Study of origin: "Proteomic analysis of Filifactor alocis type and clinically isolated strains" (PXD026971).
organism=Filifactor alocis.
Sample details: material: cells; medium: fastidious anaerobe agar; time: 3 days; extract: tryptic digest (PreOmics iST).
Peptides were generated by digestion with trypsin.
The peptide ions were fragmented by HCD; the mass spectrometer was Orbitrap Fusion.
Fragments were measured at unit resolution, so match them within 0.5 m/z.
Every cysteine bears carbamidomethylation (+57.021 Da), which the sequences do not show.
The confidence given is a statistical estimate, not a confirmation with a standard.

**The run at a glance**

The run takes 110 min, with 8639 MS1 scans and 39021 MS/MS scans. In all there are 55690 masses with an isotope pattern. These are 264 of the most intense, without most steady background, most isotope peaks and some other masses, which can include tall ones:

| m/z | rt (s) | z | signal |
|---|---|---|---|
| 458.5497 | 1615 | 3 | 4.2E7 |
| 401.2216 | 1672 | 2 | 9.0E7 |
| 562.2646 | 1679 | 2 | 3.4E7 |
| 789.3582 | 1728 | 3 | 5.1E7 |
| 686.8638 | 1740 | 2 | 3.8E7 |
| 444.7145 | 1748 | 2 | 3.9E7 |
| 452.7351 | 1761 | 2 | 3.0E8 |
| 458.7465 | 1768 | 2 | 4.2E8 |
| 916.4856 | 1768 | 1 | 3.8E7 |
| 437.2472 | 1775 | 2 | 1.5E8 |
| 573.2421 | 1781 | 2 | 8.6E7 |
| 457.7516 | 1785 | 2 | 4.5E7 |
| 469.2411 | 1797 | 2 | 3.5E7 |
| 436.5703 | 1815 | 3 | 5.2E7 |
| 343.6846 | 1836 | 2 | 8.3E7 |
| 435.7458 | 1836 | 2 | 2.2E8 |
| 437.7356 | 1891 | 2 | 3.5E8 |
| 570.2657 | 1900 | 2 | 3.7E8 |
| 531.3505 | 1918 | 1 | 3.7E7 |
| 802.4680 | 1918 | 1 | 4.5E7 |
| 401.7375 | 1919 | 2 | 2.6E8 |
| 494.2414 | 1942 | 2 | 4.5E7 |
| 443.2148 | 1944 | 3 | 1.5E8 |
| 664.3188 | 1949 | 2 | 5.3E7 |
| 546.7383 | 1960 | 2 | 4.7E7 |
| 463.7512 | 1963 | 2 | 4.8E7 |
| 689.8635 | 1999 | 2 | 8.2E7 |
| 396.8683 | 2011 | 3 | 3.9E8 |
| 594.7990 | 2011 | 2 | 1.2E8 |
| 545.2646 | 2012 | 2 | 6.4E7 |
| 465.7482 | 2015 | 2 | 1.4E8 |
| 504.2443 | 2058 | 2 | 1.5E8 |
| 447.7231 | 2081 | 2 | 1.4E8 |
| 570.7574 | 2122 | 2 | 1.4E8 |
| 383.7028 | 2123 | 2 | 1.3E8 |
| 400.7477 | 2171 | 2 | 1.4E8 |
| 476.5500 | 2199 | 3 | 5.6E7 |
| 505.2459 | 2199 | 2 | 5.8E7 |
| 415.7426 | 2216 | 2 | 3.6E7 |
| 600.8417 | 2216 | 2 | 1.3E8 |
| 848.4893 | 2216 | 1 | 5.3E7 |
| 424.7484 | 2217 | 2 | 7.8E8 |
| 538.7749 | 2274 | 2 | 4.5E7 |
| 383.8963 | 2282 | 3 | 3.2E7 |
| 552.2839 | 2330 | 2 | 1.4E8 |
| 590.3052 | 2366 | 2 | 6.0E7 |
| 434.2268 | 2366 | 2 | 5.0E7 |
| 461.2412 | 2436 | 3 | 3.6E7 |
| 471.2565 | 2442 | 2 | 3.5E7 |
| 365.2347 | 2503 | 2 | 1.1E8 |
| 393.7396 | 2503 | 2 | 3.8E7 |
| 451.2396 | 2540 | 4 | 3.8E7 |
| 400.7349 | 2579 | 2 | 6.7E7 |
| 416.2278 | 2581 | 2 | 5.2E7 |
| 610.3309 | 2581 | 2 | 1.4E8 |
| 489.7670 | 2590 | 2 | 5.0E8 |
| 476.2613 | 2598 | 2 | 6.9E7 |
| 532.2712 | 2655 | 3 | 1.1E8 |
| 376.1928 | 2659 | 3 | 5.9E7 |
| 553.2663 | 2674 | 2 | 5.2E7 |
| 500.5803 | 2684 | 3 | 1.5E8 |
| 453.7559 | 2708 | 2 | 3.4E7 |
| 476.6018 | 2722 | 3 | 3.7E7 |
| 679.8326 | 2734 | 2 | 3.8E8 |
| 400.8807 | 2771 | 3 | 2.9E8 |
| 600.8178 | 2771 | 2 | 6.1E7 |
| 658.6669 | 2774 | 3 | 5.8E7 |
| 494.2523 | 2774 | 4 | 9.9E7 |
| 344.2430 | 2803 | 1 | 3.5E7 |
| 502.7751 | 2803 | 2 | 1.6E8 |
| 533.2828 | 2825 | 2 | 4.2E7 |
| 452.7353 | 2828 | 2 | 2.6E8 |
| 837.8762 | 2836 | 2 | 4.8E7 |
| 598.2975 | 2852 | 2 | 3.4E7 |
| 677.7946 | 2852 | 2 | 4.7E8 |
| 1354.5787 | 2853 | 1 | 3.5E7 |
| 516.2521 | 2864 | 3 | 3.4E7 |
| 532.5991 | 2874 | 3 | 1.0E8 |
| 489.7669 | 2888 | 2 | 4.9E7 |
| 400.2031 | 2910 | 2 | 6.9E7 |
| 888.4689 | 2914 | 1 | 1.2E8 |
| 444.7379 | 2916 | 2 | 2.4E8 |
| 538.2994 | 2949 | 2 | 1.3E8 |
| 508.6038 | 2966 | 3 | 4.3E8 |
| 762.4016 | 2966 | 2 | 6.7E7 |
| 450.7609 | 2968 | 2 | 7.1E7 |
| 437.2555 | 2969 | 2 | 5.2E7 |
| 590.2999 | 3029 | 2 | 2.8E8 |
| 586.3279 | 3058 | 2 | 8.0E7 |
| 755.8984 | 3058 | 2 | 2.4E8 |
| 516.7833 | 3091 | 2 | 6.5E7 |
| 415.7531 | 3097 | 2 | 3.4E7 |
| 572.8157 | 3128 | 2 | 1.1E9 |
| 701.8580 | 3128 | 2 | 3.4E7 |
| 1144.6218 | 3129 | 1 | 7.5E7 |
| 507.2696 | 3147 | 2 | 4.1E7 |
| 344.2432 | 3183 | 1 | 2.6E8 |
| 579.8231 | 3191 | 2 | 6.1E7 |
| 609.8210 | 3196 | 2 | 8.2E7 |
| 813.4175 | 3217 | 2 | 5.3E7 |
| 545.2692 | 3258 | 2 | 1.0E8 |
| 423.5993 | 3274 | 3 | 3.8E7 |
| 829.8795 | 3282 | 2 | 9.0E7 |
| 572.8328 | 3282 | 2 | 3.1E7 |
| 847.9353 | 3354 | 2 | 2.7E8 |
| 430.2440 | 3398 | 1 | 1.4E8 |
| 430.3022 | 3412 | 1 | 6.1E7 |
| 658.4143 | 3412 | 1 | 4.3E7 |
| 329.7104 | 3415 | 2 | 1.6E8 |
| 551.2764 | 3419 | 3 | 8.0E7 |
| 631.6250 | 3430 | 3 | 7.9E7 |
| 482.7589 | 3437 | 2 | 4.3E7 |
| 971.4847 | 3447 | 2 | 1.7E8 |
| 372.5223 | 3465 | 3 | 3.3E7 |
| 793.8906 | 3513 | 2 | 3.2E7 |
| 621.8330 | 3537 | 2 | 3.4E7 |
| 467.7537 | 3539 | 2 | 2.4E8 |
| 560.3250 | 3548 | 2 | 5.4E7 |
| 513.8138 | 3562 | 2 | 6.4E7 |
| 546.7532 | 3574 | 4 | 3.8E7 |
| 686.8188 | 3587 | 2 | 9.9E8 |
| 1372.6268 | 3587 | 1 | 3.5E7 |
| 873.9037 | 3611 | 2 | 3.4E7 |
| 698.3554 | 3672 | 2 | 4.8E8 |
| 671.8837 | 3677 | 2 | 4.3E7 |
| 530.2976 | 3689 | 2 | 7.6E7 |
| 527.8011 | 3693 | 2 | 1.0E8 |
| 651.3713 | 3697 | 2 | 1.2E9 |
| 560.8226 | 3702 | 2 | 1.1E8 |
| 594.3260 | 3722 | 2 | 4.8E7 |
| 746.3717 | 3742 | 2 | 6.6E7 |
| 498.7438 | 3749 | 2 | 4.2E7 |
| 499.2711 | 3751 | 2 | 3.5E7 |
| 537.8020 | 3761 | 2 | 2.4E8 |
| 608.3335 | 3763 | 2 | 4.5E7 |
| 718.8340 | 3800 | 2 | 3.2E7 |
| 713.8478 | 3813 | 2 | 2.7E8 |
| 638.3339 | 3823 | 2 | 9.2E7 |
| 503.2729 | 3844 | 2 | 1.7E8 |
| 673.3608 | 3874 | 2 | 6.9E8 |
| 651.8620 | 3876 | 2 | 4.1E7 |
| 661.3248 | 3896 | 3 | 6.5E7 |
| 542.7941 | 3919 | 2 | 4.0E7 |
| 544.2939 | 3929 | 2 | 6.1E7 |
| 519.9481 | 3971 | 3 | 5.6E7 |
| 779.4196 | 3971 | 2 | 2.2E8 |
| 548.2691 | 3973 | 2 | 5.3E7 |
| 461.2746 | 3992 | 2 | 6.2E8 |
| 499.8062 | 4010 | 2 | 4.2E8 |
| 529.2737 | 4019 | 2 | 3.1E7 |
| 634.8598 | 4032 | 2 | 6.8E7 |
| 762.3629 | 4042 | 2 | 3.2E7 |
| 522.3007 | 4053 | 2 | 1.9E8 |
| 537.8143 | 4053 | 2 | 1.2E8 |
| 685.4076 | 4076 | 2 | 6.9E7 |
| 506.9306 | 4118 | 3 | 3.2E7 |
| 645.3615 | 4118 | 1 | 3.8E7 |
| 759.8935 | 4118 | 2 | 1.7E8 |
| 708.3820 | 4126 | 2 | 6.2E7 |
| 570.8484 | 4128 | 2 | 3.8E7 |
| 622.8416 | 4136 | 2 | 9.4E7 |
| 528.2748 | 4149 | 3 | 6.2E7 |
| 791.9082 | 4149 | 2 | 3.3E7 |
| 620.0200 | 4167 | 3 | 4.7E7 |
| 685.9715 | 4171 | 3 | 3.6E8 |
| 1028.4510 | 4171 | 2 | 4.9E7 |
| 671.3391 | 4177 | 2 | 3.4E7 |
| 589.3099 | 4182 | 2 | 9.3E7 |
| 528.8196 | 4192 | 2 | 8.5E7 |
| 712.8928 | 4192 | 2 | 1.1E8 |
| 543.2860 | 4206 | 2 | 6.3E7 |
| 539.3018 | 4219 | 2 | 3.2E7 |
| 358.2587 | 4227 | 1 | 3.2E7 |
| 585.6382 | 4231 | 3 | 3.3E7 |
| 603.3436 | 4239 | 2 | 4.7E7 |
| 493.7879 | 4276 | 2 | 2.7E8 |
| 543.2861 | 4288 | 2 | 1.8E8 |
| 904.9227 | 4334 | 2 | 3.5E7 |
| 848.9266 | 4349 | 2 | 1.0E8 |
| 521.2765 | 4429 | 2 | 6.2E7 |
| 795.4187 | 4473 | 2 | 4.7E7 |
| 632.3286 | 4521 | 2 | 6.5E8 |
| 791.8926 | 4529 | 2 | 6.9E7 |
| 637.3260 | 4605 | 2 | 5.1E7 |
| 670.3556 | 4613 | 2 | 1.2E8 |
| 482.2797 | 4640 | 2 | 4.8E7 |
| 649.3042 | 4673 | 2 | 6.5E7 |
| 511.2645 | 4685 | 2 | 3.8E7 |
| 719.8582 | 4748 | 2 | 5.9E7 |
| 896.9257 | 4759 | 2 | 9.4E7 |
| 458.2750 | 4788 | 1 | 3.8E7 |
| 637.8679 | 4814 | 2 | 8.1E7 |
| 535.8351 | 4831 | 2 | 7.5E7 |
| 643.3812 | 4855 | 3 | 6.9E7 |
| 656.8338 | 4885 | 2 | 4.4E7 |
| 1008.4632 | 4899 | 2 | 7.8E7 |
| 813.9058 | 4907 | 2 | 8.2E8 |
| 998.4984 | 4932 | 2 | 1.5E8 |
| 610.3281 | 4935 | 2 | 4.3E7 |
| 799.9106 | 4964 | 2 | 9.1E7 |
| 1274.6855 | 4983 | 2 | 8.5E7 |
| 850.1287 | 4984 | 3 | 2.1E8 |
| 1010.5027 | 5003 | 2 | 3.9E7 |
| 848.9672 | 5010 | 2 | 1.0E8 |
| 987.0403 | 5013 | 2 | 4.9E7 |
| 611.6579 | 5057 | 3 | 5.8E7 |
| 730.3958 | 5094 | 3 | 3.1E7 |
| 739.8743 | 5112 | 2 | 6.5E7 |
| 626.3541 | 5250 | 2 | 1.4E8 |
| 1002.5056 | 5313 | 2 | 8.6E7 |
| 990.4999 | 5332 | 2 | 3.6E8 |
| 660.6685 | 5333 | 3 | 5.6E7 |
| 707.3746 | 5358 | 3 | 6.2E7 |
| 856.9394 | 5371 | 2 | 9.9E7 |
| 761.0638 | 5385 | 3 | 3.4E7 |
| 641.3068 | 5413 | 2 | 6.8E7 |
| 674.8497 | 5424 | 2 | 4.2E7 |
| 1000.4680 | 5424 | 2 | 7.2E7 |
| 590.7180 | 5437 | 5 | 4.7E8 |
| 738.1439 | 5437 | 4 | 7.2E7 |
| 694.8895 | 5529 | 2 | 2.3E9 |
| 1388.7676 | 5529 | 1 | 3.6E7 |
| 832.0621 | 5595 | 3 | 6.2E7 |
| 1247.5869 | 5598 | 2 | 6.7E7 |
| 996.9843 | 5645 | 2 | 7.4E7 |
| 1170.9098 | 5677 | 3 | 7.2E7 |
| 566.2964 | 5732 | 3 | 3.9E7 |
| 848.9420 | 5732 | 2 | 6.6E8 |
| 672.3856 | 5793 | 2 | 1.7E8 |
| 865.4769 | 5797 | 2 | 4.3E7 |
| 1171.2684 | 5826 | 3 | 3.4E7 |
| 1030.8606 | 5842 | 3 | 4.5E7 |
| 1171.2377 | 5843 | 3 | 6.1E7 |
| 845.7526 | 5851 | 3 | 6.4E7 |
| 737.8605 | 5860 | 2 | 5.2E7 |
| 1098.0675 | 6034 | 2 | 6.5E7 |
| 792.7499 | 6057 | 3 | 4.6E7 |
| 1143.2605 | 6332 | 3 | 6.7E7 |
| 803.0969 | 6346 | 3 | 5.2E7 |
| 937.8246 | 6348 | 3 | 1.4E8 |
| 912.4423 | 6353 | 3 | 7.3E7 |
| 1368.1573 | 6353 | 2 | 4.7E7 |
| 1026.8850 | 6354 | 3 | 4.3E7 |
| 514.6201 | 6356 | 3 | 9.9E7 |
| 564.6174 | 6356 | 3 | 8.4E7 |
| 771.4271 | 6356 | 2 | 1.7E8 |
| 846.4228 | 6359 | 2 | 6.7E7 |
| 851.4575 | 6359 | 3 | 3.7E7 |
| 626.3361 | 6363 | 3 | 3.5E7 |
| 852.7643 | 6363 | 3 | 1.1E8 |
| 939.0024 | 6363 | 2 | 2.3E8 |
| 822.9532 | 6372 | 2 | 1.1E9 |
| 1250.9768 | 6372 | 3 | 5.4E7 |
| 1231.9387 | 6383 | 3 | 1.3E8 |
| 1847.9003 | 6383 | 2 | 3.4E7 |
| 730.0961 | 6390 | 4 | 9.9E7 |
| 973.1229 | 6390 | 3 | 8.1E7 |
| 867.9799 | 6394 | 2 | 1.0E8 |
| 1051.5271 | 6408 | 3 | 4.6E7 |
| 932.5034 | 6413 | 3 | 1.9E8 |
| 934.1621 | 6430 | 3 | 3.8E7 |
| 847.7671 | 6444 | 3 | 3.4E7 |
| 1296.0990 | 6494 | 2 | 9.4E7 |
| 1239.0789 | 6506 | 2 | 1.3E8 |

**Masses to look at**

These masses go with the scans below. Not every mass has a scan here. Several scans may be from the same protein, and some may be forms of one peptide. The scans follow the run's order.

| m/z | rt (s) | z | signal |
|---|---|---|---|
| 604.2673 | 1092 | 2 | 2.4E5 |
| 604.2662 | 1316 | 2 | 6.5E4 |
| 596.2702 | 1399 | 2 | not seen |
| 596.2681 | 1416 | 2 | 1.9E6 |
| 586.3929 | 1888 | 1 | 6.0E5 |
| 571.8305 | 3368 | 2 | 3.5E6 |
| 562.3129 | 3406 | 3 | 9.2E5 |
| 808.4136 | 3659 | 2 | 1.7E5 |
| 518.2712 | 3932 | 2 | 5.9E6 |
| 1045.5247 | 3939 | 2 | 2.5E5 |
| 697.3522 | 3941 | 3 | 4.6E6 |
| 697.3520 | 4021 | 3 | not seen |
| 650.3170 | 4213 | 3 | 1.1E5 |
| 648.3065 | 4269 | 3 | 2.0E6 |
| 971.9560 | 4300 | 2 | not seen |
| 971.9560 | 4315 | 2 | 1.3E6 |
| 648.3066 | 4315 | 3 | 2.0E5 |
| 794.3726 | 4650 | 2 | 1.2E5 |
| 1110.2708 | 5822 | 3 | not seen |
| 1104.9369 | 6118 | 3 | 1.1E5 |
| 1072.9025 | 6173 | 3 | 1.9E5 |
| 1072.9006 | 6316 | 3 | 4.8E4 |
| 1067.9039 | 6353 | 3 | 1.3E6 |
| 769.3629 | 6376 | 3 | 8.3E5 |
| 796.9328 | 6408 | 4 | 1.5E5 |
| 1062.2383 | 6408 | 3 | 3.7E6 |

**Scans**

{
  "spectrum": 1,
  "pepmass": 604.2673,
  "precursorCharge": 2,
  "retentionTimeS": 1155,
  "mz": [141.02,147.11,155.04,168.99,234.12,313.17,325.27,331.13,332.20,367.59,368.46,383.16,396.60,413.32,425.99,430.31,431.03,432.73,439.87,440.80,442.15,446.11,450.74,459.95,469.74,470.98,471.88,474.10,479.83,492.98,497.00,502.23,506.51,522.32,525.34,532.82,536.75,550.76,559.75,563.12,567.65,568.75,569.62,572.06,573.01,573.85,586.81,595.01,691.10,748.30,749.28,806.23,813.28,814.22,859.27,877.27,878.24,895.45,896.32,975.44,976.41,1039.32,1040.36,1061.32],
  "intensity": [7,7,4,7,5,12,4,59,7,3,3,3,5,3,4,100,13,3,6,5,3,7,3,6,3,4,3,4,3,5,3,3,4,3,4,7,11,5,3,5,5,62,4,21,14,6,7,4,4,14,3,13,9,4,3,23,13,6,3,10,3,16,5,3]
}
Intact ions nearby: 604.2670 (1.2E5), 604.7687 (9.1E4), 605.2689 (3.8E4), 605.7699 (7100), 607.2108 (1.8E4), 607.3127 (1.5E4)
Explained peaks: 141.02 [a2] | 147.11 [y1] | 168.99 [b2] | 234.12 [y2] | 313.17 [b4 or y3-H2O] | 331.13 [y3] | 442.15 [b5-H2O] | 446.11 [y4] | 568.75 [y12^2] | 748.30 [y8] | 749.28 [y8 M+1] | 859.27 [b10-H2O] | 877.27 [b10] | 878.24 [b10 M+1] | 895.45 [y9] | 896.32 [y9 M+1] | 1039.32 [y11] | 1040.36 [y11 M+1] | 1061.32 [b12]
Proposed sequence: APGSM[Oxidation]GSASDPSK [near certain]

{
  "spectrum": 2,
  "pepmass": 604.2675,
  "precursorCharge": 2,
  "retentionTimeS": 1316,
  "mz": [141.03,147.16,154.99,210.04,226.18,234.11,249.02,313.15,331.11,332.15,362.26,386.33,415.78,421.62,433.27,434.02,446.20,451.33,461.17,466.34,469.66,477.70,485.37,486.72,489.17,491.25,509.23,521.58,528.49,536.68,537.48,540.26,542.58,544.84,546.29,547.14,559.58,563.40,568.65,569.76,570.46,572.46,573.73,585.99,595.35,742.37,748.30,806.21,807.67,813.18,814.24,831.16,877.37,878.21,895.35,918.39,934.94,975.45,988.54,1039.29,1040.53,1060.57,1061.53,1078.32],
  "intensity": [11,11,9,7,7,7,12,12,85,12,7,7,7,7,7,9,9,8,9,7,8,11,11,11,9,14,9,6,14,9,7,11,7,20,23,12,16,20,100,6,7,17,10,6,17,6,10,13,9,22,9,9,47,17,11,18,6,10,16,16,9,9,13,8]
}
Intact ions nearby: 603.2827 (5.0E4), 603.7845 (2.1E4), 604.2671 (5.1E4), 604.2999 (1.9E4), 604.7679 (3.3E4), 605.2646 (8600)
The same precursor as scan 1, but 3 min later. Recurring here: that scan's y1, y2, y3, y4, y8, y9, y11 and y12^2.
Explained peaks: 141.03 [a2] | 147.16 [y1] | 226.18 [b3] | 234.11 [y2] | 313.15 [b4] | 331.11 [y3] | 446.20 [y4] | 568.65 [y12^2] | 595.35 [prec-H2O^2] | 748.30 [y8] | 877.37 [b10] | 878.21 [b10 M+1] | 895.35 [y9] | 1039.29 [y11] | 1061.53 [b12]
Proposed sequence: APGSM[Oxidation]GSASDPSK [near certain]

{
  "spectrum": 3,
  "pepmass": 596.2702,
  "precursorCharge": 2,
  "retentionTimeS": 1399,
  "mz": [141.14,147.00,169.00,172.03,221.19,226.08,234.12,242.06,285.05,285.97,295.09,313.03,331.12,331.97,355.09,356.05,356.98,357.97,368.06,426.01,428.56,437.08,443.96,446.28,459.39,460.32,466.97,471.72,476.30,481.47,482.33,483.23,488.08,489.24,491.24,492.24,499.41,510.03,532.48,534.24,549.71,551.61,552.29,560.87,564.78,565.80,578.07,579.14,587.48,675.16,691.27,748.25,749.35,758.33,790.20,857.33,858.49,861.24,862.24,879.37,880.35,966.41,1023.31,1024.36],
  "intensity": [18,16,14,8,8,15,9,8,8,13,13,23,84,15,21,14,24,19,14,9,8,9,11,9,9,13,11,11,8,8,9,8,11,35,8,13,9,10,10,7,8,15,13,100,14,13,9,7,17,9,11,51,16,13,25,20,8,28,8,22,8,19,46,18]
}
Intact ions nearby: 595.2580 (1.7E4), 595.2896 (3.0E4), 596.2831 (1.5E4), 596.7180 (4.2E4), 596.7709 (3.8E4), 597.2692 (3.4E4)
Against scan 1, the neutral mass is about 15.99 Da lighter. The peaks in common include that scan's b2, y1, y2, y3, y4 and y8. Moved by the same mass, divided by the ion's charge: scan 1's b10 to 861.24, y9 to 879.37, y11 to 1023.31, y12^2 to 560.87.
Explained peaks: 147.00 [y1] | 169.00 [b2] | 226.08 [b3] | 234.12 [y2] | 285.05 [a4] | 295.09 [b4-H2O] | 313.03 [b4] | 331.12 [y3] | 426.01 [b5-H2O] | 443.96 [b5] | 446.28 [y4] | 560.87 [y12^2] | 691.27 [y7] | 748.25 [y8] | 749.35 [y8 M+1] | 861.24 [b10] | 879.37 [y9] | 880.35 [y9 M+1] | 966.41 [y10] | 1023.31 [y11] | 1024.36 [y11 M+1]
Proposed sequence: APGSMGSASDPSK [near certain]

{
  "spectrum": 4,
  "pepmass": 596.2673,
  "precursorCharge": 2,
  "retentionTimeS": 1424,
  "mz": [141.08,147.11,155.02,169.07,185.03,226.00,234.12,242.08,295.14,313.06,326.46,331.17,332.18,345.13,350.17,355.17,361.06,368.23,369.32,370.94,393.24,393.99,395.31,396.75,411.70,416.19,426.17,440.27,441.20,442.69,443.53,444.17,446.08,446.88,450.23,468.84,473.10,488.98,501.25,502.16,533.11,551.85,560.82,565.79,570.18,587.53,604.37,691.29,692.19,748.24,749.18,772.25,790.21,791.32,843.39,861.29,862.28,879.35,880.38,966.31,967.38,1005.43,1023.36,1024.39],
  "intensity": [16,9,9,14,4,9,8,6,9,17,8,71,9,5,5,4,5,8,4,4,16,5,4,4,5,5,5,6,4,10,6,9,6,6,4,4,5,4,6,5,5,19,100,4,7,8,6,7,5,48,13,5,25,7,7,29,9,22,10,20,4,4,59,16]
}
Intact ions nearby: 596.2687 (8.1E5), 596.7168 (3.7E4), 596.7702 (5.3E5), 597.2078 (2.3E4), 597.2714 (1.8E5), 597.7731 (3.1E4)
Same precursor as scan 3 and at about the same time. Recurring here: scan 3's y3, y4, y7, y8, y9, y10, y11 and y12^2.
Explained peaks: 141.08 [a2] | 147.11 [y1] | 169.07 [b2] | 226.00 [b3] | 234.12 [y2] | 295.14 [b4-H2O] | 313.06 [b4] | 331.17 [y3] | 416.19 [a5] | 426.17 [b5-H2O] | 440.27 [y9^2] | 444.17 [b5] | 446.08 [y4] | 501.25 [b6] | 533.11 [y5] | 551.85 [y12-H2O^2] | 560.82 [y12^2] | 570.18 [b7-H2O] | 587.53 [prec-H2O^2] | 604.37 [y6] | 691.29 [y7] | 748.24 [y8] | 749.18 [y8 M+1] | 843.39 [b10-H2O] | 861.29 [b10] | 879.35 [y9] | 880.38 [y9 M+1] | 966.31 [y10] | 967.38 [y10 M+1] | 1005.43 [y11-H2O] | 1023.36 [y11] | 1024.39 [y11 M+1]
Proposed sequence: APGSMGSASDPSK [near certain]

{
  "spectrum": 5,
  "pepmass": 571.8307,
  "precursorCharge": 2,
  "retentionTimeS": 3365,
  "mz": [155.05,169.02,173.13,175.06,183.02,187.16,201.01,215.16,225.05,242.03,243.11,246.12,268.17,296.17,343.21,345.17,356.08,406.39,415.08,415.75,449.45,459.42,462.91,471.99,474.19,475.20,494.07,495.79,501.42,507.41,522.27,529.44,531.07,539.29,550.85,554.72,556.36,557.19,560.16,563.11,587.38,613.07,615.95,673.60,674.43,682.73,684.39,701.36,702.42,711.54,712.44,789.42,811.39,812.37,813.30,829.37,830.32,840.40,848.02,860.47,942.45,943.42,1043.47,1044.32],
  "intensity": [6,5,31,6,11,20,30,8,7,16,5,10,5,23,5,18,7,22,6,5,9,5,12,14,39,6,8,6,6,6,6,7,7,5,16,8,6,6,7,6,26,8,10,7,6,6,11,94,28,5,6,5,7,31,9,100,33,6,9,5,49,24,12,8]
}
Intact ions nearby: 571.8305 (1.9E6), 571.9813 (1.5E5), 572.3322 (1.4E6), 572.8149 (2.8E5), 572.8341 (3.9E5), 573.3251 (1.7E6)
Explained peaks: 173.13 [a2] | 175.06 [y1] | 183.02 [b2-H2O] | 201.01 [b2] | 246.12 [y2] | 296.17 [b3-H2O] | 345.17 [y3] | 406.39 [y7-H2O^2] | 462.91 [y8-H2O^2] | 471.99 [y8^2] | 474.19 [y4] | 475.20 [y4 M+1] | 522.27 [y9^2] | 539.29 [b5-NH3] | 556.36 [b5] | 587.38 [y5] | 684.39 [y6-NH3] | 701.36 [y6] | 702.42 [y6 M+1] | 811.39 [y7-H2O] | 812.37 [y7-NH3] | 813.30 [y7-NH3 M+1] | 829.37 [y7] | 830.32 [y7 M+1] | 942.45 [y8] | 943.42 [y8 M+1] | 1043.47 [y9] | 1044.32 [y9 M+1]
Proposed sequence: VTIQNLEVAR [near certain]

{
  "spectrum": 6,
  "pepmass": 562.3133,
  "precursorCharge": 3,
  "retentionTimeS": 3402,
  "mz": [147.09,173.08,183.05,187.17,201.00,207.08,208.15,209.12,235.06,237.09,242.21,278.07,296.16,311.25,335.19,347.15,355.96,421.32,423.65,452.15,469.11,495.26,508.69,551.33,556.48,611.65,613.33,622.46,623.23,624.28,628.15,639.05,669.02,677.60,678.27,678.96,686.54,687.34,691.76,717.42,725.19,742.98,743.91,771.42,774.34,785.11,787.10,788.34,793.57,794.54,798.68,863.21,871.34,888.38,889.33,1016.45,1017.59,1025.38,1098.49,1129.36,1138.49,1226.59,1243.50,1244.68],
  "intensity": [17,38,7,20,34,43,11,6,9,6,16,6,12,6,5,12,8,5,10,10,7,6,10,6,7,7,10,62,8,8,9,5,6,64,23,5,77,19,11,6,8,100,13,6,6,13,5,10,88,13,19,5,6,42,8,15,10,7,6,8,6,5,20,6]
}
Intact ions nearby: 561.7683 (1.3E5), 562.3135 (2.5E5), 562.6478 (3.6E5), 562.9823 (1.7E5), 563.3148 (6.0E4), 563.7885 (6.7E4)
Compared with scan 5, the neutral mass is about 542.27 Da heavier. The peaks in common include that scan's b2. Moved by the same mass: scan 5's y1 to 717.42 (y6 here), y2 to 788.34 (y7 here), y4 to 1016.45 (y9 here), y5 to 1129.36 (y10 here), y6 to 1243.50 (y11 here).
Explained peaks: 147.09 [y1] | 173.08 [a2] | 183.05 [b2-H2O] | 201.00 [b2] | 296.16 [b3-H2O] | 347.15 [y3] | 508.69 [y9^2] | 613.33 [y11-H2O^2] | 622.46 [y11^2] | 686.54 [y12^2] | 717.42 [y6] | 742.98 [y13^2] | 771.42 [y7-NH3] | 788.34 [y7] | 793.57 [y14^2] | 1016.45 [y9] | 1017.59 [y9 M+1] | 1129.36 [y10] | 1226.59 [y11-NH3] | 1243.50 [y11] | 1244.68 [y11 M+1]
Proposed sequence: VTIQNLEVARVDAEK [near certain]

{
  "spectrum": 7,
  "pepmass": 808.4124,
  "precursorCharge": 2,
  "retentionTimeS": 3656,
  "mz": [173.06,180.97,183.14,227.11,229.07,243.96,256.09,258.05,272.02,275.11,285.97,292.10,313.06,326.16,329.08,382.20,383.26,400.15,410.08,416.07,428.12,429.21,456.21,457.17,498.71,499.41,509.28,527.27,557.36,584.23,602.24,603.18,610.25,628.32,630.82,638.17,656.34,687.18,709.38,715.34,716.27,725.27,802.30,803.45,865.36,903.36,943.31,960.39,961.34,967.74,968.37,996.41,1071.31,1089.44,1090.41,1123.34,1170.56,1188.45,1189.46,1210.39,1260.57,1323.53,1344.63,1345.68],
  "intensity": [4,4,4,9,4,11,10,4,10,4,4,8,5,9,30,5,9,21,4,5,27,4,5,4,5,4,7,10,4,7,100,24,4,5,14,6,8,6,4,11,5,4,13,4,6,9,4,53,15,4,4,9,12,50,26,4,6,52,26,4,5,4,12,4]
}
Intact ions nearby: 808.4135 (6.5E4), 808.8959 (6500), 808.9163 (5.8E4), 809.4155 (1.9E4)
Explained peaks: 173.06 [b2] | 243.96 [a3] | 258.05 [y2-NH3] | 272.02 [b3] | 275.11 [y2] | 329.08 [b4] | 400.15 [a5] | 410.08 [b5-H2O] | 428.12 [b5] | 429.21 [b5 M+1] | 509.28 [b6-H2O] | 527.27 [b6] | 584.23 [y5-H2O] | 602.24 [y5] | 603.18 [y5 M+1] | 628.32 [a7] | 638.17 [b7-H2O] | 656.34 [b7] | 715.34 [y6] | 716.27 [y6 M+1] | 802.30 [y7] | 803.45 [y7 M+1] | 903.36 [y8] | 943.31 [y9-NH3] | 960.39 [y9] | 961.34 [y9 M+1] | 996.41 [b11-H2O] | 1089.44 [y10] | 1090.41 [y10 M+1] | 1170.56 [y11-H2O] | 1188.45 [y11] | 1189.46 [y11 M+1] | 1323.53 [b14-H2O] | 1344.63 [y13] | 1345.68 [y13 M+1]
Proposed sequence: DGVGVVEGTSIPTEQK [near certain]

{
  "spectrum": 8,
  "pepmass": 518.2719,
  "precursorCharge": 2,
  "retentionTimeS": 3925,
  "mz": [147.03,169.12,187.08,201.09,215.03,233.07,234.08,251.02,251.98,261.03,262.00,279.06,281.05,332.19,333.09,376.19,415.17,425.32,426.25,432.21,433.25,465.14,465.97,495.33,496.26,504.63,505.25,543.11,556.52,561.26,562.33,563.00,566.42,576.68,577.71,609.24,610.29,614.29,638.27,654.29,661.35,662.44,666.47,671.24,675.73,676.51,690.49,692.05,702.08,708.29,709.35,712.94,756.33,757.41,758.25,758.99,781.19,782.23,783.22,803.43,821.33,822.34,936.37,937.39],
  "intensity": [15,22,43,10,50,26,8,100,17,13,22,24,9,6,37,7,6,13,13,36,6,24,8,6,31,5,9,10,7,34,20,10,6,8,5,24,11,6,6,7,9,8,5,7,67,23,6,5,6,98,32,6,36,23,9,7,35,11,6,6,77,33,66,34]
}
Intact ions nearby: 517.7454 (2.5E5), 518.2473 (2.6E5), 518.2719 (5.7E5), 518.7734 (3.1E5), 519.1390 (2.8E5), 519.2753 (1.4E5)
Explained peaks: 147.03 [y1] | 187.08 [a2] | 215.03 [b2] | 281.05 [y5^2] | 333.09 [y3] | 415.17 [y4-NH3] | 432.21 [y4] | 433.25 [y4 M+1] | 543.11 [y5-H2O] | 561.26 [y5] | 708.29 [y6] | 709.35 [y6 M+1] | 803.43 [y7-H2O] | 821.33 [y7] | 822.34 [y7 M+1] | 936.37 [y8] | 937.39 [y8 M+1]
Proposed sequence: VDIFEVGEK [near certain]

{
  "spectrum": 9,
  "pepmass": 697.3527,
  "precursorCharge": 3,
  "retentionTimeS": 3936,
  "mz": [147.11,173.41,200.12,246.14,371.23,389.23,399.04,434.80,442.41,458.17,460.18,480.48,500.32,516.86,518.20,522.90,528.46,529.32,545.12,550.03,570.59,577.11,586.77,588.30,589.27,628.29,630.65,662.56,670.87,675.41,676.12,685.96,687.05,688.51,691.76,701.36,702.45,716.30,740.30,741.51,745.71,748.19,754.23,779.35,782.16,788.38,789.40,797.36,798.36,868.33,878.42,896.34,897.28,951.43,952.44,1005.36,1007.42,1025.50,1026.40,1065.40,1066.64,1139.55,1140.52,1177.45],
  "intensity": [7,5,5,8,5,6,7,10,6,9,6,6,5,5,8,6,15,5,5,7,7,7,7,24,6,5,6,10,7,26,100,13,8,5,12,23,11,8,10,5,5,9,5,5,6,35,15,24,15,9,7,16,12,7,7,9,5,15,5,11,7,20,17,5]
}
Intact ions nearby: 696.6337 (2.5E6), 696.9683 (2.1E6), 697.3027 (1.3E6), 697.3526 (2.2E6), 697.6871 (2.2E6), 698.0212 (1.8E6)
Explained peaks: 147.11 [y1] | 200.12 [b3^2] | 389.23 [y3] | 500.32 [y4-NH3] | 588.30 [y5] | 589.27 [y5 M+1] | 676.12 [y12^2] | 701.36 [y6] | 702.45 [y6 M+1] | 740.30 [b6] | 779.35 [b7-H2O] | 788.38 [y7] | 789.40 [y7 M+1] | 797.36 [b7] | 798.36 [b7 M+1] | 868.33 [a8] | 878.42 [b8-H2O] | 896.34 [b8] | 951.43 [y8] | 1007.42 [b9-H2O] | 1025.50 [b9] | 1026.40 [b9 M+1] | 1065.40 [y9] | 1139.55 [b10] | 1140.52 [b10 M+1]
Proposed sequence: ELRPEDGVENYSLAQEIK [near certain]

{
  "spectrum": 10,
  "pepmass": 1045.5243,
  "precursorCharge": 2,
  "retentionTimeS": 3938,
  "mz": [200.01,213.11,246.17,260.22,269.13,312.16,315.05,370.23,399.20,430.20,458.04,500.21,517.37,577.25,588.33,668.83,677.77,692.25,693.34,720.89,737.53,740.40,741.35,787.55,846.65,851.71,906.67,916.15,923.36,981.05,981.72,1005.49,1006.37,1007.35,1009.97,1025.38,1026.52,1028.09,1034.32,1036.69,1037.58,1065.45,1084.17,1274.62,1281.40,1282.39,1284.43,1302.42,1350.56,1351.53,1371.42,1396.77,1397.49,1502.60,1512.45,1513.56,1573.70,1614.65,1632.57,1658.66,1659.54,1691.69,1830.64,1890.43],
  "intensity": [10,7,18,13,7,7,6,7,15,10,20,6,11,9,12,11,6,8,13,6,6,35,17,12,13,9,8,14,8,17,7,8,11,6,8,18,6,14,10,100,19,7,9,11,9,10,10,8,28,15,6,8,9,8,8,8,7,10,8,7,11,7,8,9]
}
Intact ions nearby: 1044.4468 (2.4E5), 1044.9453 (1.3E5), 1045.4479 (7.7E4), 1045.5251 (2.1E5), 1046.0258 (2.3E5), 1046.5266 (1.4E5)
The same neutral mass as scan 9, in a different charge state and at about the same time. The peaks in common include scan 9's b6, b9, y5 and y9.
Explained peaks: 260.22 [y2] | 399.20 [b3] | 500.21 [y4-NH3] | 517.37 [y4] | 588.33 [y5] | 740.40 [b6] | 741.35 [b6 M+1] | 787.55 [b14^2] | 846.65 [y15^2] | 981.05 [y17^2] | 1025.38 [b9] | 1026.52 [b9 M+1] | 1036.69 [prec-H2O^2] | 1065.45 [y9] | 1274.62 [a11] | 1350.56 [y12] | 1351.53 [y12 M+1] | 1502.60 [b13] | 1573.70 [b14] | 1691.69 [y15]
Proposed sequence: ELRPEDGVENYSLAQEIK [near certain]

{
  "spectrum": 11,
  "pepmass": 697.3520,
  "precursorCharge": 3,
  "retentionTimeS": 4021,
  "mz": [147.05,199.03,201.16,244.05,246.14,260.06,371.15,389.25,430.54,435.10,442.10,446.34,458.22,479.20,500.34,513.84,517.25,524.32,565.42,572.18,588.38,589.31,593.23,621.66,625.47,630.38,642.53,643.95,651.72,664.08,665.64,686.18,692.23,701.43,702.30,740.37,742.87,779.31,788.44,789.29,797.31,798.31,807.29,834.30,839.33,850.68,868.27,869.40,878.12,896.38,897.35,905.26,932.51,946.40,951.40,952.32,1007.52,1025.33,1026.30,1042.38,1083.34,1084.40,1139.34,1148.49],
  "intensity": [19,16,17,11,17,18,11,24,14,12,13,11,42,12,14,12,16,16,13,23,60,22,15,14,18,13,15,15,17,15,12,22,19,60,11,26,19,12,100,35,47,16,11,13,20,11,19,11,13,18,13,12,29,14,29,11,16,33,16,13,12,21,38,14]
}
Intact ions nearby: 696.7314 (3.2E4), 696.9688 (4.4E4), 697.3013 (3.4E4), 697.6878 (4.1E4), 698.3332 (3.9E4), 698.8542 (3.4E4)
The same neutral mass as scan 10, in a different charge state. The peaks in common include scan 10's b6, b9, y2, y4 and y5.
Explained peaks: 147.05 [y1] | 260.06 [y2] | 389.25 [y3] | 479.20 [b4-NH3] | 517.25 [y4] | 588.38 [y5] | 589.31 [y5 M+1] | 625.47 [b5] | 651.72 [b11^2] | 701.43 [y6] | 702.30 [y6 M+1] | 740.37 [b6] | 779.31 [b7-H2O] | 788.44 [y7] | 789.29 [y7 M+1] | 797.31 [b7] | 798.31 [b7 M+1] | 896.38 [b8] | 951.40 [y8] | 952.32 [y8 M+1] | 1025.33 [b9] | 1026.30 [b9 M+1] | 1139.34 [b10]
Proposed sequence: ELRPEDGVENYSLAQEIK [near certain]

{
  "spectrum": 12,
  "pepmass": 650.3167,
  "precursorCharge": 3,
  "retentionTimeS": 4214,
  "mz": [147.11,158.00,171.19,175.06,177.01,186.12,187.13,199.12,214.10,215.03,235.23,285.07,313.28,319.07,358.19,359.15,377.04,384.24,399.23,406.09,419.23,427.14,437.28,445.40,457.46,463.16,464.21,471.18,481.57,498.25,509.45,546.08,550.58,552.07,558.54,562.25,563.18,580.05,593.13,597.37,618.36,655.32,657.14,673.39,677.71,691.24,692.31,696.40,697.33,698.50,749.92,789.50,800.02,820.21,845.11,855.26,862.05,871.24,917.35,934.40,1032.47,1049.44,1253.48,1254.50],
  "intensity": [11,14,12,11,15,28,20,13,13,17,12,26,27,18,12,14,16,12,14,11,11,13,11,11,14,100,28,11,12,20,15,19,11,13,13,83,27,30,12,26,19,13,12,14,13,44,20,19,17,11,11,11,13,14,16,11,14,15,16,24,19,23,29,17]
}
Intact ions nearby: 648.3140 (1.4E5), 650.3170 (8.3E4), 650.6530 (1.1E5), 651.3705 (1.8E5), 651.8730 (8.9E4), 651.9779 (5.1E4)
Explained peaks: nothing assigned
Proposed sequence: no peptide assigned

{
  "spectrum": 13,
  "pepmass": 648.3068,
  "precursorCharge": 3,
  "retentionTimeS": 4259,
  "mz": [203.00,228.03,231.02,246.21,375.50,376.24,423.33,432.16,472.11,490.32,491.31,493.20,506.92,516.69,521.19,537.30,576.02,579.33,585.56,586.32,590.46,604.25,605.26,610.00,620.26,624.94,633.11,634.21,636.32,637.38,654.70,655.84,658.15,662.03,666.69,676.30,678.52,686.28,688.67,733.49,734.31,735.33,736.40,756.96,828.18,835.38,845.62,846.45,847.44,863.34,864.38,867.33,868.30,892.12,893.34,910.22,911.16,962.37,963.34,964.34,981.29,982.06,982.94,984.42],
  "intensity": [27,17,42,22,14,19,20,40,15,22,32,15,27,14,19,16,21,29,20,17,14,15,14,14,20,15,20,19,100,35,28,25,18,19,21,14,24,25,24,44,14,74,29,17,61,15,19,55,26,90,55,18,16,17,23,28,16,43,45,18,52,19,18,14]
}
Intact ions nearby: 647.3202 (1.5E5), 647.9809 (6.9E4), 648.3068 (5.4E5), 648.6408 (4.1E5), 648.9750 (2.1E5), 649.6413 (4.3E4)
Explained peaks: 203.00 [a2] | 231.02 [b2] | 246.21 [y2] | 432.16 [y4] | 491.31 [b9^2] | 579.33 [y5] | 633.11 [b6] | 636.32 [y6] | 637.38 [y6 M+1] | 654.70 [b12^2] | 735.33 [y7] | 736.40 [y7 M+1] | 863.34 [y8] | 864.38 [y8 M+1] | 910.22 [b8] | 911.16 [b8 M+1] | 962.37 [y9] | 963.34 [b9-H2O] | 964.34 [b9-H2O M+1] | 981.29 [b9]
Proposed sequence: TEETDGYNAVQVGFGEVK [near certain]

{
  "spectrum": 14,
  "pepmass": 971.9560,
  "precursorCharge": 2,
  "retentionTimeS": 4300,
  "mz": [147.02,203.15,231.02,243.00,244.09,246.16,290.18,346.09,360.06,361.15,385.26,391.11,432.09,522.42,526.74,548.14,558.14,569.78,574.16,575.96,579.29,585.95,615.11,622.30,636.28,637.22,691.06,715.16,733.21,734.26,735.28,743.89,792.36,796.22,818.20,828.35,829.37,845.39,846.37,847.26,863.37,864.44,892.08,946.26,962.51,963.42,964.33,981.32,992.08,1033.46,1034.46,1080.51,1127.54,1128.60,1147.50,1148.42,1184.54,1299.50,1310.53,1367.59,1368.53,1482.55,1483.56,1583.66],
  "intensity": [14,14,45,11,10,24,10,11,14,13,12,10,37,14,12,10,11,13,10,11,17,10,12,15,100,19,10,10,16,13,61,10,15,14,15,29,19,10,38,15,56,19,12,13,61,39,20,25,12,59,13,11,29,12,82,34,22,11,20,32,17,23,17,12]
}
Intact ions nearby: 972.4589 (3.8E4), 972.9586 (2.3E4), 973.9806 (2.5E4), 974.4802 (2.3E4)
The same neutral mass as scan 13, at another charge. Shared peaks include that scan's b9, y2, y4, y5, y6, y7, y8 and y9.
Explained peaks: 147.02 [y1] | 203.15 [a2] | 231.02 [b2] | 246.16 [y2] | 360.06 [b3] | 432.09 [y4] | 548.14 [a5] | 558.14 [b5-H2O] | 574.16 [y11^2] | 579.29 [y5] | 615.11 [b6-H2O] | 636.28 [y6] | 637.22 [y6 M+1] | 735.28 [y7] | 792.36 [y15^2] | 796.22 [b7] | 845.39 [y8-H2O] | 846.37 [y8-NH3] | 847.26 [y8-NH3 M+1] | 863.37 [y8] | 864.44 [y8 M+1] | 962.51 [y9] | 981.32 [b9] | 1033.46 [y10] | 1034.46 [y10 M+1] | 1147.50 [y11] | 1148.42 [y11 M+1] | 1310.53 [y12] | 1367.59 [y13] | 1368.53 [y13 M+1] | 1482.55 [y14] | 1483.56 [y14 M+1] | 1583.66 [y15]
Proposed sequence: TEETDGYNAVQVGFGEVK [near certain]

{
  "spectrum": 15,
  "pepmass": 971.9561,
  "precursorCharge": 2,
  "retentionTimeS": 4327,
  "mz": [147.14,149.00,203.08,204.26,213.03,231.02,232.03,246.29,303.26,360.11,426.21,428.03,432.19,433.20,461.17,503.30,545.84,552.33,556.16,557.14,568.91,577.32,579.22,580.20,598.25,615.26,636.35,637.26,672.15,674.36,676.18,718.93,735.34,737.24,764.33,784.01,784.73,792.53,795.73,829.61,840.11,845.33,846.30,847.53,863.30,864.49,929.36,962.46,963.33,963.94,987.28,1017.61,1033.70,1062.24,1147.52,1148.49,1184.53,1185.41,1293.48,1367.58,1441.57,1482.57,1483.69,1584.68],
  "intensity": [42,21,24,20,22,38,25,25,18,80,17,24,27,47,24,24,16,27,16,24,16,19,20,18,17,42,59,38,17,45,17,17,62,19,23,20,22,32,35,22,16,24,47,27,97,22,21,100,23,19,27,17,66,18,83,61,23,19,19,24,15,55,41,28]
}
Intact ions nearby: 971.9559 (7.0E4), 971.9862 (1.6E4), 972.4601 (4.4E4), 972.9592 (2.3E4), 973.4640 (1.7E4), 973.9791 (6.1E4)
Same precursor as scan 14 and at about the same time. Shared peaks include scan 14's y7, y8, y9, y10, y11, y13, y14 and y15^2.
Explained peaks: 147.14 [y1] | 203.08 [a2] | 213.03 [b2-H2O] | 231.02 [b2] | 246.29 [y2] | 360.11 [b3] | 432.19 [y4] | 433.20 [a4] | 461.17 [b4] | 579.22 [y5] | 615.26 [b6-H2O] | 636.35 [y6] | 735.34 [y7] | 792.53 [y15^2] | 845.33 [y8-H2O] | 863.30 [y8] | 864.49 [y8 M+1] | 962.46 [y9] | 1033.70 [y10] | 1062.24 [b10-H2O] | 1147.52 [y11] | 1148.49 [y11 M+1] | 1367.58 [y13] | 1482.57 [y14] | 1483.69 [y14 M+1]
Proposed sequence: TEETDGYNAVQVGFGEVK [near certain]

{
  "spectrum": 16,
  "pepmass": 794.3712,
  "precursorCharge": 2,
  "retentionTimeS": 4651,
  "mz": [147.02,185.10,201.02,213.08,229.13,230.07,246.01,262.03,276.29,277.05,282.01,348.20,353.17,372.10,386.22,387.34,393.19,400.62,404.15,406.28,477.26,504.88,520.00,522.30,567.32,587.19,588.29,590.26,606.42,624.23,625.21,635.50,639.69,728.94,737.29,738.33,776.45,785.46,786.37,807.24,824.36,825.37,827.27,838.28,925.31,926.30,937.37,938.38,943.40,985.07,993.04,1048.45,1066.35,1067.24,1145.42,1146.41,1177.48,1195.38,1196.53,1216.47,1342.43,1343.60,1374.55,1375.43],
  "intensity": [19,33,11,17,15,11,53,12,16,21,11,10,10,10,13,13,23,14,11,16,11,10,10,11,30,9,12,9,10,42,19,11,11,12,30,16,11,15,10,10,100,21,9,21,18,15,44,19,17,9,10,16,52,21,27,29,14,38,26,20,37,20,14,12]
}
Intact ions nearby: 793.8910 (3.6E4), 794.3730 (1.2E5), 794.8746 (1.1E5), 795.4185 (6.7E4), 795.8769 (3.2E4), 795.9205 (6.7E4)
Explained peaks: 147.02 [y1] | 246.01 [b2] | 393.19 [b3] | 404.15 [y3] | 567.32 [y4] | 624.23 [y5] | 625.21 [y5 M+1] | 728.94 [y12^2] | 737.29 [y6] | 738.33 [y6 M+1] | 785.46 [prec-H2O^2] | 824.36 [y7] | 825.37 [y7 M+1] | 937.37 [y8] | 938.38 [y8 M+1] | 1048.45 [y9-H2O] | 1066.35 [y9] | 1067.24 [y9 M+1] | 1177.48 [y10-H2O] | 1195.38 [y10] | 1196.53 [y10 M+1] | 1342.43 [y11] | 1343.60 [y11 M+1]
Proposed sequence: MNFEELSLGYQEK [near certain]

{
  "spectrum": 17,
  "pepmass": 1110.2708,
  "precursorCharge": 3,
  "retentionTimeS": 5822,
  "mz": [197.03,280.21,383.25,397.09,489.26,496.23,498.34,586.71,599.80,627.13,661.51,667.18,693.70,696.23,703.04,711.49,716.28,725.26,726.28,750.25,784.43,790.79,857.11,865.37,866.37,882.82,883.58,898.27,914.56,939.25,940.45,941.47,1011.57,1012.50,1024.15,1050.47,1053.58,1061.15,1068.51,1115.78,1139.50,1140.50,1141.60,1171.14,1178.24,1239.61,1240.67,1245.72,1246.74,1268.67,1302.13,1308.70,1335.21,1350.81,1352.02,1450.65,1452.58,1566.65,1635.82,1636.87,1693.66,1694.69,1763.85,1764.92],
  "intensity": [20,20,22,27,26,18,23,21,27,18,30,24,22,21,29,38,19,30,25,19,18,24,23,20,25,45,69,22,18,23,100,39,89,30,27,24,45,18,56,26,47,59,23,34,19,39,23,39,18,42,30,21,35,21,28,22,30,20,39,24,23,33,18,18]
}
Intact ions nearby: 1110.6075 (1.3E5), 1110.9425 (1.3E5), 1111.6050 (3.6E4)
Explained peaks: 489.26 [y4] | 725.26 [b13^2] | 790.79 [b14^2] | 865.37 [y8-H2O] | 883.58 [y8] | 940.45 [y9] | 941.47 [y9 M+1] | 1011.57 [y10] | 1012.50 [y10 M+1] | 1050.47 [b9] | 1140.50 [y11] | 1141.60 [y11 M+1] | 1239.61 [y12] | 1240.67 [y12 M+1] | 1635.82 [y16] | 1636.87 [y16 M+1] | 1693.66 [b15]
Proposed sequence: KIGM[Oxidation]TQIFDENGVMIPVTVVEAGPVVVTQIK [very likely]

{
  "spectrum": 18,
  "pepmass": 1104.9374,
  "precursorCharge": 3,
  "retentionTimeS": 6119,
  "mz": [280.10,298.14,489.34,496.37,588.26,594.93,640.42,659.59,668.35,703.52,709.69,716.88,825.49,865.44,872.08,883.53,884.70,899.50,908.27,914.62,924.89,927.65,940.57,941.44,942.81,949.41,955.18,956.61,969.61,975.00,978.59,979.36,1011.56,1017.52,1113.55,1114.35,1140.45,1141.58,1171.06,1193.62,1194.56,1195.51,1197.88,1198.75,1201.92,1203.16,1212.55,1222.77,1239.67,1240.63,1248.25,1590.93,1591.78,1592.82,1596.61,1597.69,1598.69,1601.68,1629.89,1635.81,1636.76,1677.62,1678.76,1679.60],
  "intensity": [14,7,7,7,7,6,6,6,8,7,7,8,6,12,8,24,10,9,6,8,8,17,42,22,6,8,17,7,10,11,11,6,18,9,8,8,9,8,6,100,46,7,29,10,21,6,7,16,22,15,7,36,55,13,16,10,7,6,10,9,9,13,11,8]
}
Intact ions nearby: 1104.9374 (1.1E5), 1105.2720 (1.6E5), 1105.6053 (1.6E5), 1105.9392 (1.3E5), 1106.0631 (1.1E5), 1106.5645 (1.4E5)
Compared with scan 17, the neutral mass is about 16.00 Da lighter. Shared peaks include that scan's y4, y8, y9, y10, y12 and y16.
Explained peaks: 489.34 [y4] | 588.26 [y5] | 865.44 [y8-H2O] | 883.53 [y8] | 884.70 [y8 M+1] | 940.57 [y9] | 941.44 [y9 M+1] | 1011.56 [y10] | 1017.52 [b9-NH3] | 1140.45 [y22^2 or y11] | 1197.88 [y23^2] | 1239.67 [y12] | 1240.63 [y12 M+1] | 1635.81 [y16] | 1636.76 [y16 M+1]
Proposed sequence: KIGMTQIFDENGVMIPVTVVEAGPVVVTQIK [very likely]

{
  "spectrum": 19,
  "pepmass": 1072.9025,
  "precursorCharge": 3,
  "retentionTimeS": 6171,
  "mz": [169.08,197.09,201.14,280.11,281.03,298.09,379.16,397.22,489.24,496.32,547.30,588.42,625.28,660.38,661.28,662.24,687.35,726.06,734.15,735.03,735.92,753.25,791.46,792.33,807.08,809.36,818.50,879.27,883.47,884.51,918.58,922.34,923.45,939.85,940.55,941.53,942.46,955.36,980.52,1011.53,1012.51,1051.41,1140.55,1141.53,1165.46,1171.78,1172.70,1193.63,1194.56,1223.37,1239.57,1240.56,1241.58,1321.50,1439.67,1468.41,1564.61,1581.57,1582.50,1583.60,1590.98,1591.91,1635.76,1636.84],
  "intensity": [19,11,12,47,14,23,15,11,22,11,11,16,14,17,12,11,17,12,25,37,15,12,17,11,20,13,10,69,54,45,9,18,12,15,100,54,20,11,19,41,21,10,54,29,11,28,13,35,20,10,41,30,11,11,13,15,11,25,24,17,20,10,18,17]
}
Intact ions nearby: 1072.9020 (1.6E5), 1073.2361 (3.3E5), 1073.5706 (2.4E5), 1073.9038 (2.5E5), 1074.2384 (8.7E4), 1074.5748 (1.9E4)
Against scan 17, this peptide measures about 112.10 Da lighter. The peaks in common include that scan's y4, y8, y9, y10, y11, y12 and y16. Moved by the same mass, divided by the ion's charge: scan 17's b14^2 to 735.03 (b13^2 here), b15 to 1581.57 (b14 here).
Explained peaks: 489.24 [y4] | 547.30 [b5] | 588.42 [y5] | 660.38 [b6] | 687.35 [y6] | 735.03 [b13^2] | 791.46 [b14^2] | 809.36 [y16-H2O^2] | 818.50 [y16^2] | 883.47 [y8] | 922.34 [b8] | 939.85 [b17^2] | 940.55 [y9] | 941.53 [y9 M+1] | 980.52 [b18-H2O^2] | 1011.53 [y10] | 1012.51 [y10 M+1] | 1051.41 [b9] | 1140.55 [y11] | 1141.53 [y11 M+1] | 1165.46 [b10] | 1239.57 [y12] | 1240.56 [y12 M+1] | 1321.50 [b12] | 1439.67 [y14] | 1468.41 [b13] | 1564.61 [b14-NH3] | 1581.57 [b14] | 1582.50 [b14 M+1] | 1635.76 [y16] | 1636.84 [y16 M+1]
Proposed sequence: IGM[Oxidation]TQIFDENGVM[Oxidation]IPVTVVEAGPVVVTQIK [near certain]

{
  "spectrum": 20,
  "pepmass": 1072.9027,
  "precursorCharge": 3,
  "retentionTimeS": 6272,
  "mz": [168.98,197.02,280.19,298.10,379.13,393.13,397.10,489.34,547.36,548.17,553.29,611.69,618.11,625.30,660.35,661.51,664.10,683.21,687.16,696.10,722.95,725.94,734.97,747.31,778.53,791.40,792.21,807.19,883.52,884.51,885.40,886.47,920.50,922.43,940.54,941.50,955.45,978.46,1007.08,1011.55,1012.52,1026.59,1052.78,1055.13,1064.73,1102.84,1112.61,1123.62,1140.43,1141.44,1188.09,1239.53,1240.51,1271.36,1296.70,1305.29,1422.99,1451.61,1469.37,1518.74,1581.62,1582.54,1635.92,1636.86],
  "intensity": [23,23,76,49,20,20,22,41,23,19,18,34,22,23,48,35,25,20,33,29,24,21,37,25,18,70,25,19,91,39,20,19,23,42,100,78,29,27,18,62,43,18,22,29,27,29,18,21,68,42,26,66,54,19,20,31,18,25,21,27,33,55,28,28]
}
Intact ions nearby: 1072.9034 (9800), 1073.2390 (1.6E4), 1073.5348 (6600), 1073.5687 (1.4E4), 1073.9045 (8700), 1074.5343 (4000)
Same precursor as scan 19, but 2 min later. The peaks in common include that scan's y4, y6, y8, y9, y10, y11, y12 and y16.
Explained peaks: 489.34 [y4] | 547.36 [b5] | 660.35 [b6] | 687.16 [y6] | 734.97 [b13^2] | 807.19 [b7] | 883.52 [y8] | 884.51 [y8 M+1] | 922.43 [b8] | 940.54 [y9] | 1011.55 [y10] | 1012.52 [y10 M+1] | 1026.59 [y20^2] | 1123.62 [y11-NH3] | 1140.43 [y11] | 1141.44 [y11 M+1] | 1239.53 [y12] | 1240.51 [y12 M+1] | 1451.61 [b13-NH3] | 1581.62 [b14] | 1635.92 [y16] | 1636.86 [y16 M+1]
Proposed sequence: IGM[Oxidation]TQIFDENGVM[Oxidation]IPVTVVEAGPVVVTQIK [very likely]

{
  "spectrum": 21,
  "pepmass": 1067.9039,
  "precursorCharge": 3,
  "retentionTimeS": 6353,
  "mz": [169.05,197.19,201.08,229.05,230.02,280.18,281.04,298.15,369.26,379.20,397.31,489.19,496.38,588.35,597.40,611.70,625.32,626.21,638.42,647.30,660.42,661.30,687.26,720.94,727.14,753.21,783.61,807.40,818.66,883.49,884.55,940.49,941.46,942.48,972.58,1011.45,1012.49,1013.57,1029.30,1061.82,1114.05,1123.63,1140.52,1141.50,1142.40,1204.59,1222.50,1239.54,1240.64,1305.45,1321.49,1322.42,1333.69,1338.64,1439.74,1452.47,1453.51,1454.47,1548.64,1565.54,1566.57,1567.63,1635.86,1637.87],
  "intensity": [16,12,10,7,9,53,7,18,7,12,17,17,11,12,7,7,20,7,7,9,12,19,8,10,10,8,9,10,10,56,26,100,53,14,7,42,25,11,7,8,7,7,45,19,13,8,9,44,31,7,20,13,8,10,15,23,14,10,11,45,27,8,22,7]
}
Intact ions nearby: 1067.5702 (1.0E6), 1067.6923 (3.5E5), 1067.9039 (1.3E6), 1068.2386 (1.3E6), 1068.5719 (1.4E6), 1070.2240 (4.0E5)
Explained peaks: 489.19 [y4] | 588.35 [y5] | 687.26 [y6] | 807.40 [b7] | 818.66 [y16^2] | 883.49 [y8] | 884.55 [y8 M+1] | 940.49 [y9] | 941.46 [y9 M+1] | 972.58 [b18-H2O^2] | 1011.45 [y10] | 1012.49 [y10 M+1] | 1061.82 [prec-H2O^3] | 1123.63 [y11-NH3] | 1140.52 [y11] | 1141.50 [y11 M+1] | 1222.50 [b11] | 1239.54 [y12] | 1240.64 [y12 M+1] | 1321.49 [b12] | 1322.42 [b12 M+1] | 1338.64 [y13] | 1439.74 [y14] | 1452.47 [b13] | 1453.51 [b13 M+1] | 1548.64 [b14-NH3] | 1565.54 [b14] | 1566.57 [b14 M+1] | 1635.86 [y16]
Proposed sequence: IGM[Oxidation]TQIFDENGVMIPVTVVEAGPVVVTQIK at M+1 [near certain]

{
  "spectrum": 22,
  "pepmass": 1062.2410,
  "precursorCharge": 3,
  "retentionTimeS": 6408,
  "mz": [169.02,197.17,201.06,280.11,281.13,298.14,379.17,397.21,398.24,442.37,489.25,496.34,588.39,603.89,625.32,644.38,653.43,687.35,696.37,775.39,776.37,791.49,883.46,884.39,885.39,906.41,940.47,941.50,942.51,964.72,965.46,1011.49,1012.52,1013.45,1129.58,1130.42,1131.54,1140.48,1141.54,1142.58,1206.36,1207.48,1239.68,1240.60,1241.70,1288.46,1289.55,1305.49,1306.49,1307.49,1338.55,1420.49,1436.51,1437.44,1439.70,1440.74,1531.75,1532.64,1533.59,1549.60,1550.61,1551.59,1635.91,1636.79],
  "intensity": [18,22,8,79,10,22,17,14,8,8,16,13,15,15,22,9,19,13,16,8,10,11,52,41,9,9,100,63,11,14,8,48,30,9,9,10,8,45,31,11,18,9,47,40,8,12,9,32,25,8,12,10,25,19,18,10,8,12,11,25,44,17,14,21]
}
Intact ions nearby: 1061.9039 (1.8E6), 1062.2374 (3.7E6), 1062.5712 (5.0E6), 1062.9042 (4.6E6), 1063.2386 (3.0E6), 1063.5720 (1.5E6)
Relative to scan 19, the neutral mass is about 31.98 Da lighter. Shared peaks include scan 19's y6, y8, y9, y10, y11, y12, y14 and y16. Moved by the same mass, divided by the ion's charge: scan 19's b13 to 1436.51, b14 to 1549.60, b14^2 to 775.39.
Explained peaks: 442.37 [y8^2] | 489.25 [y4] | 588.39 [y5] | 603.89 [b11^2] | 653.43 [b12^2] | 687.35 [y6] | 775.39 [b14^2] | 883.46 [y8] | 906.41 [b8] | 940.47 [y9] | 941.50 [y9 M+1] | 965.46 [b18-NH3^2] | 1011.49 [y10] | 1012.52 [y10 M+1] | 1140.48 [y11] | 1141.54 [y11 M+1] | 1206.36 [b11] | 1207.48 [b11 M+1] | 1239.68 [y12] | 1240.60 [y12 M+1] | 1288.46 [b12-NH3] | 1289.55 [b12-NH3 M+1] | 1305.49 [b12] | 1306.49 [b12 M+1] | 1338.55 [y13] | 1436.51 [b13] | 1437.44 [b13 M+1] | 1439.70 [y14] | 1440.74 [y14 M+1] | 1532.64 [b14-NH3] | 1533.59 [b14-NH3 M+1] | 1549.60 [b14] | 1635.91 [y16]
Proposed sequence: IGMTQIFDENGVMIPVTVVEAGPVVVTQIK [near certain]

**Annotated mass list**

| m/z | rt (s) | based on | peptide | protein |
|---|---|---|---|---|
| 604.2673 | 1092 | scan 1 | APGSM[Oxidation]GSASDPSK | rplC |
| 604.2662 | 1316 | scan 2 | APGSM[Oxidation]GSASDPSK | rplC |
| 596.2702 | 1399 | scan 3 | APGSMGSASDPSK | rplC |
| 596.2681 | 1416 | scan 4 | APGSMGSASDPSK | rplC |
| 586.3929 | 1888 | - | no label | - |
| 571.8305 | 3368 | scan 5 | VTIQNLEVAR | rplC |
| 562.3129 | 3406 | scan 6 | VTIQNLEVARVDAEK | rplC |
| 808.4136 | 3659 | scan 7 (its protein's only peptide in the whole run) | DGVGVVEGTSIPTEQK | Sortase family protein (D6GTC6) (rests on one peptide) |
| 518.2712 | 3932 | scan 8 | VDIFEVGEK | rplC |
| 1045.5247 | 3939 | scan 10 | ELRPEDGVENYSLAQEIK | rplC |
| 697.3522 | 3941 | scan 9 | ELRPEDGVENYSLAQEIK | rplC |
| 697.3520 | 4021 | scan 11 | ELRPEDGVENYSLAQEIK | rplC |
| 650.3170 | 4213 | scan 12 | no label | - |
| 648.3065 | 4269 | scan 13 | TEETDGYNAVQVGFGEVK | rplC |
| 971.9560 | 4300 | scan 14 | TEETDGYNAVQVGFGEVK | rplC |
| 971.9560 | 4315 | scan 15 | TEETDGYNAVQVGFGEVK | rplC |
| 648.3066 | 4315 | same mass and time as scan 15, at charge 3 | TEETDGYNAVQVGFGEVK | rplC |
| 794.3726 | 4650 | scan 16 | MNFEELSLGYQEK | Uncharacterized protein (D6GQQ6) |
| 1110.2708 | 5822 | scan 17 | KIGM[Oxidation]TQIFDENGVMIPVTVVEAGPVVVTQIK | rplC |
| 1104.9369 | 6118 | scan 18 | KIGMTQIFDENGVMIPVTVVEAGPVVVTQIK | rplC |
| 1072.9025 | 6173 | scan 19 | IGM[Oxidation]TQIFDENGVM[Oxidation]IPVTVVEAGPVVVTQIK | rplC |
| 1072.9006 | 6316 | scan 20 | IGM[Oxidation]TQIFDENGVM[Oxidation]IPVTVVEAGPVVVTQIK | rplC |
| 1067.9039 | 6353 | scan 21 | IGM[Oxidation]TQIFDENGVMIPVTVVEAGPVVVTQIK at M+1 | rplC |
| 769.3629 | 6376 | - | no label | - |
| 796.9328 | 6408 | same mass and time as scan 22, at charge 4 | IGMTQIFDENGVMIPVTVVEAGPVVVTQIK | rplC |
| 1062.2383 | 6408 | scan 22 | IGMTQIFDENGVMIPVTVVEAGPVVVTQIK | rplC |

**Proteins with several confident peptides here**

- Scans 1, 2, 3, 4, 5, 6, 8, 9, 10, 11, 13, 14, 15, 17, 18, 19, 20, 21 and 22: 8 peptides of Large ribosomal subunit protein uL3 (rplC, D6GQ72). These scans cover residues 8-56, 81-107, 142-154 and 170-184 of its 210 residues.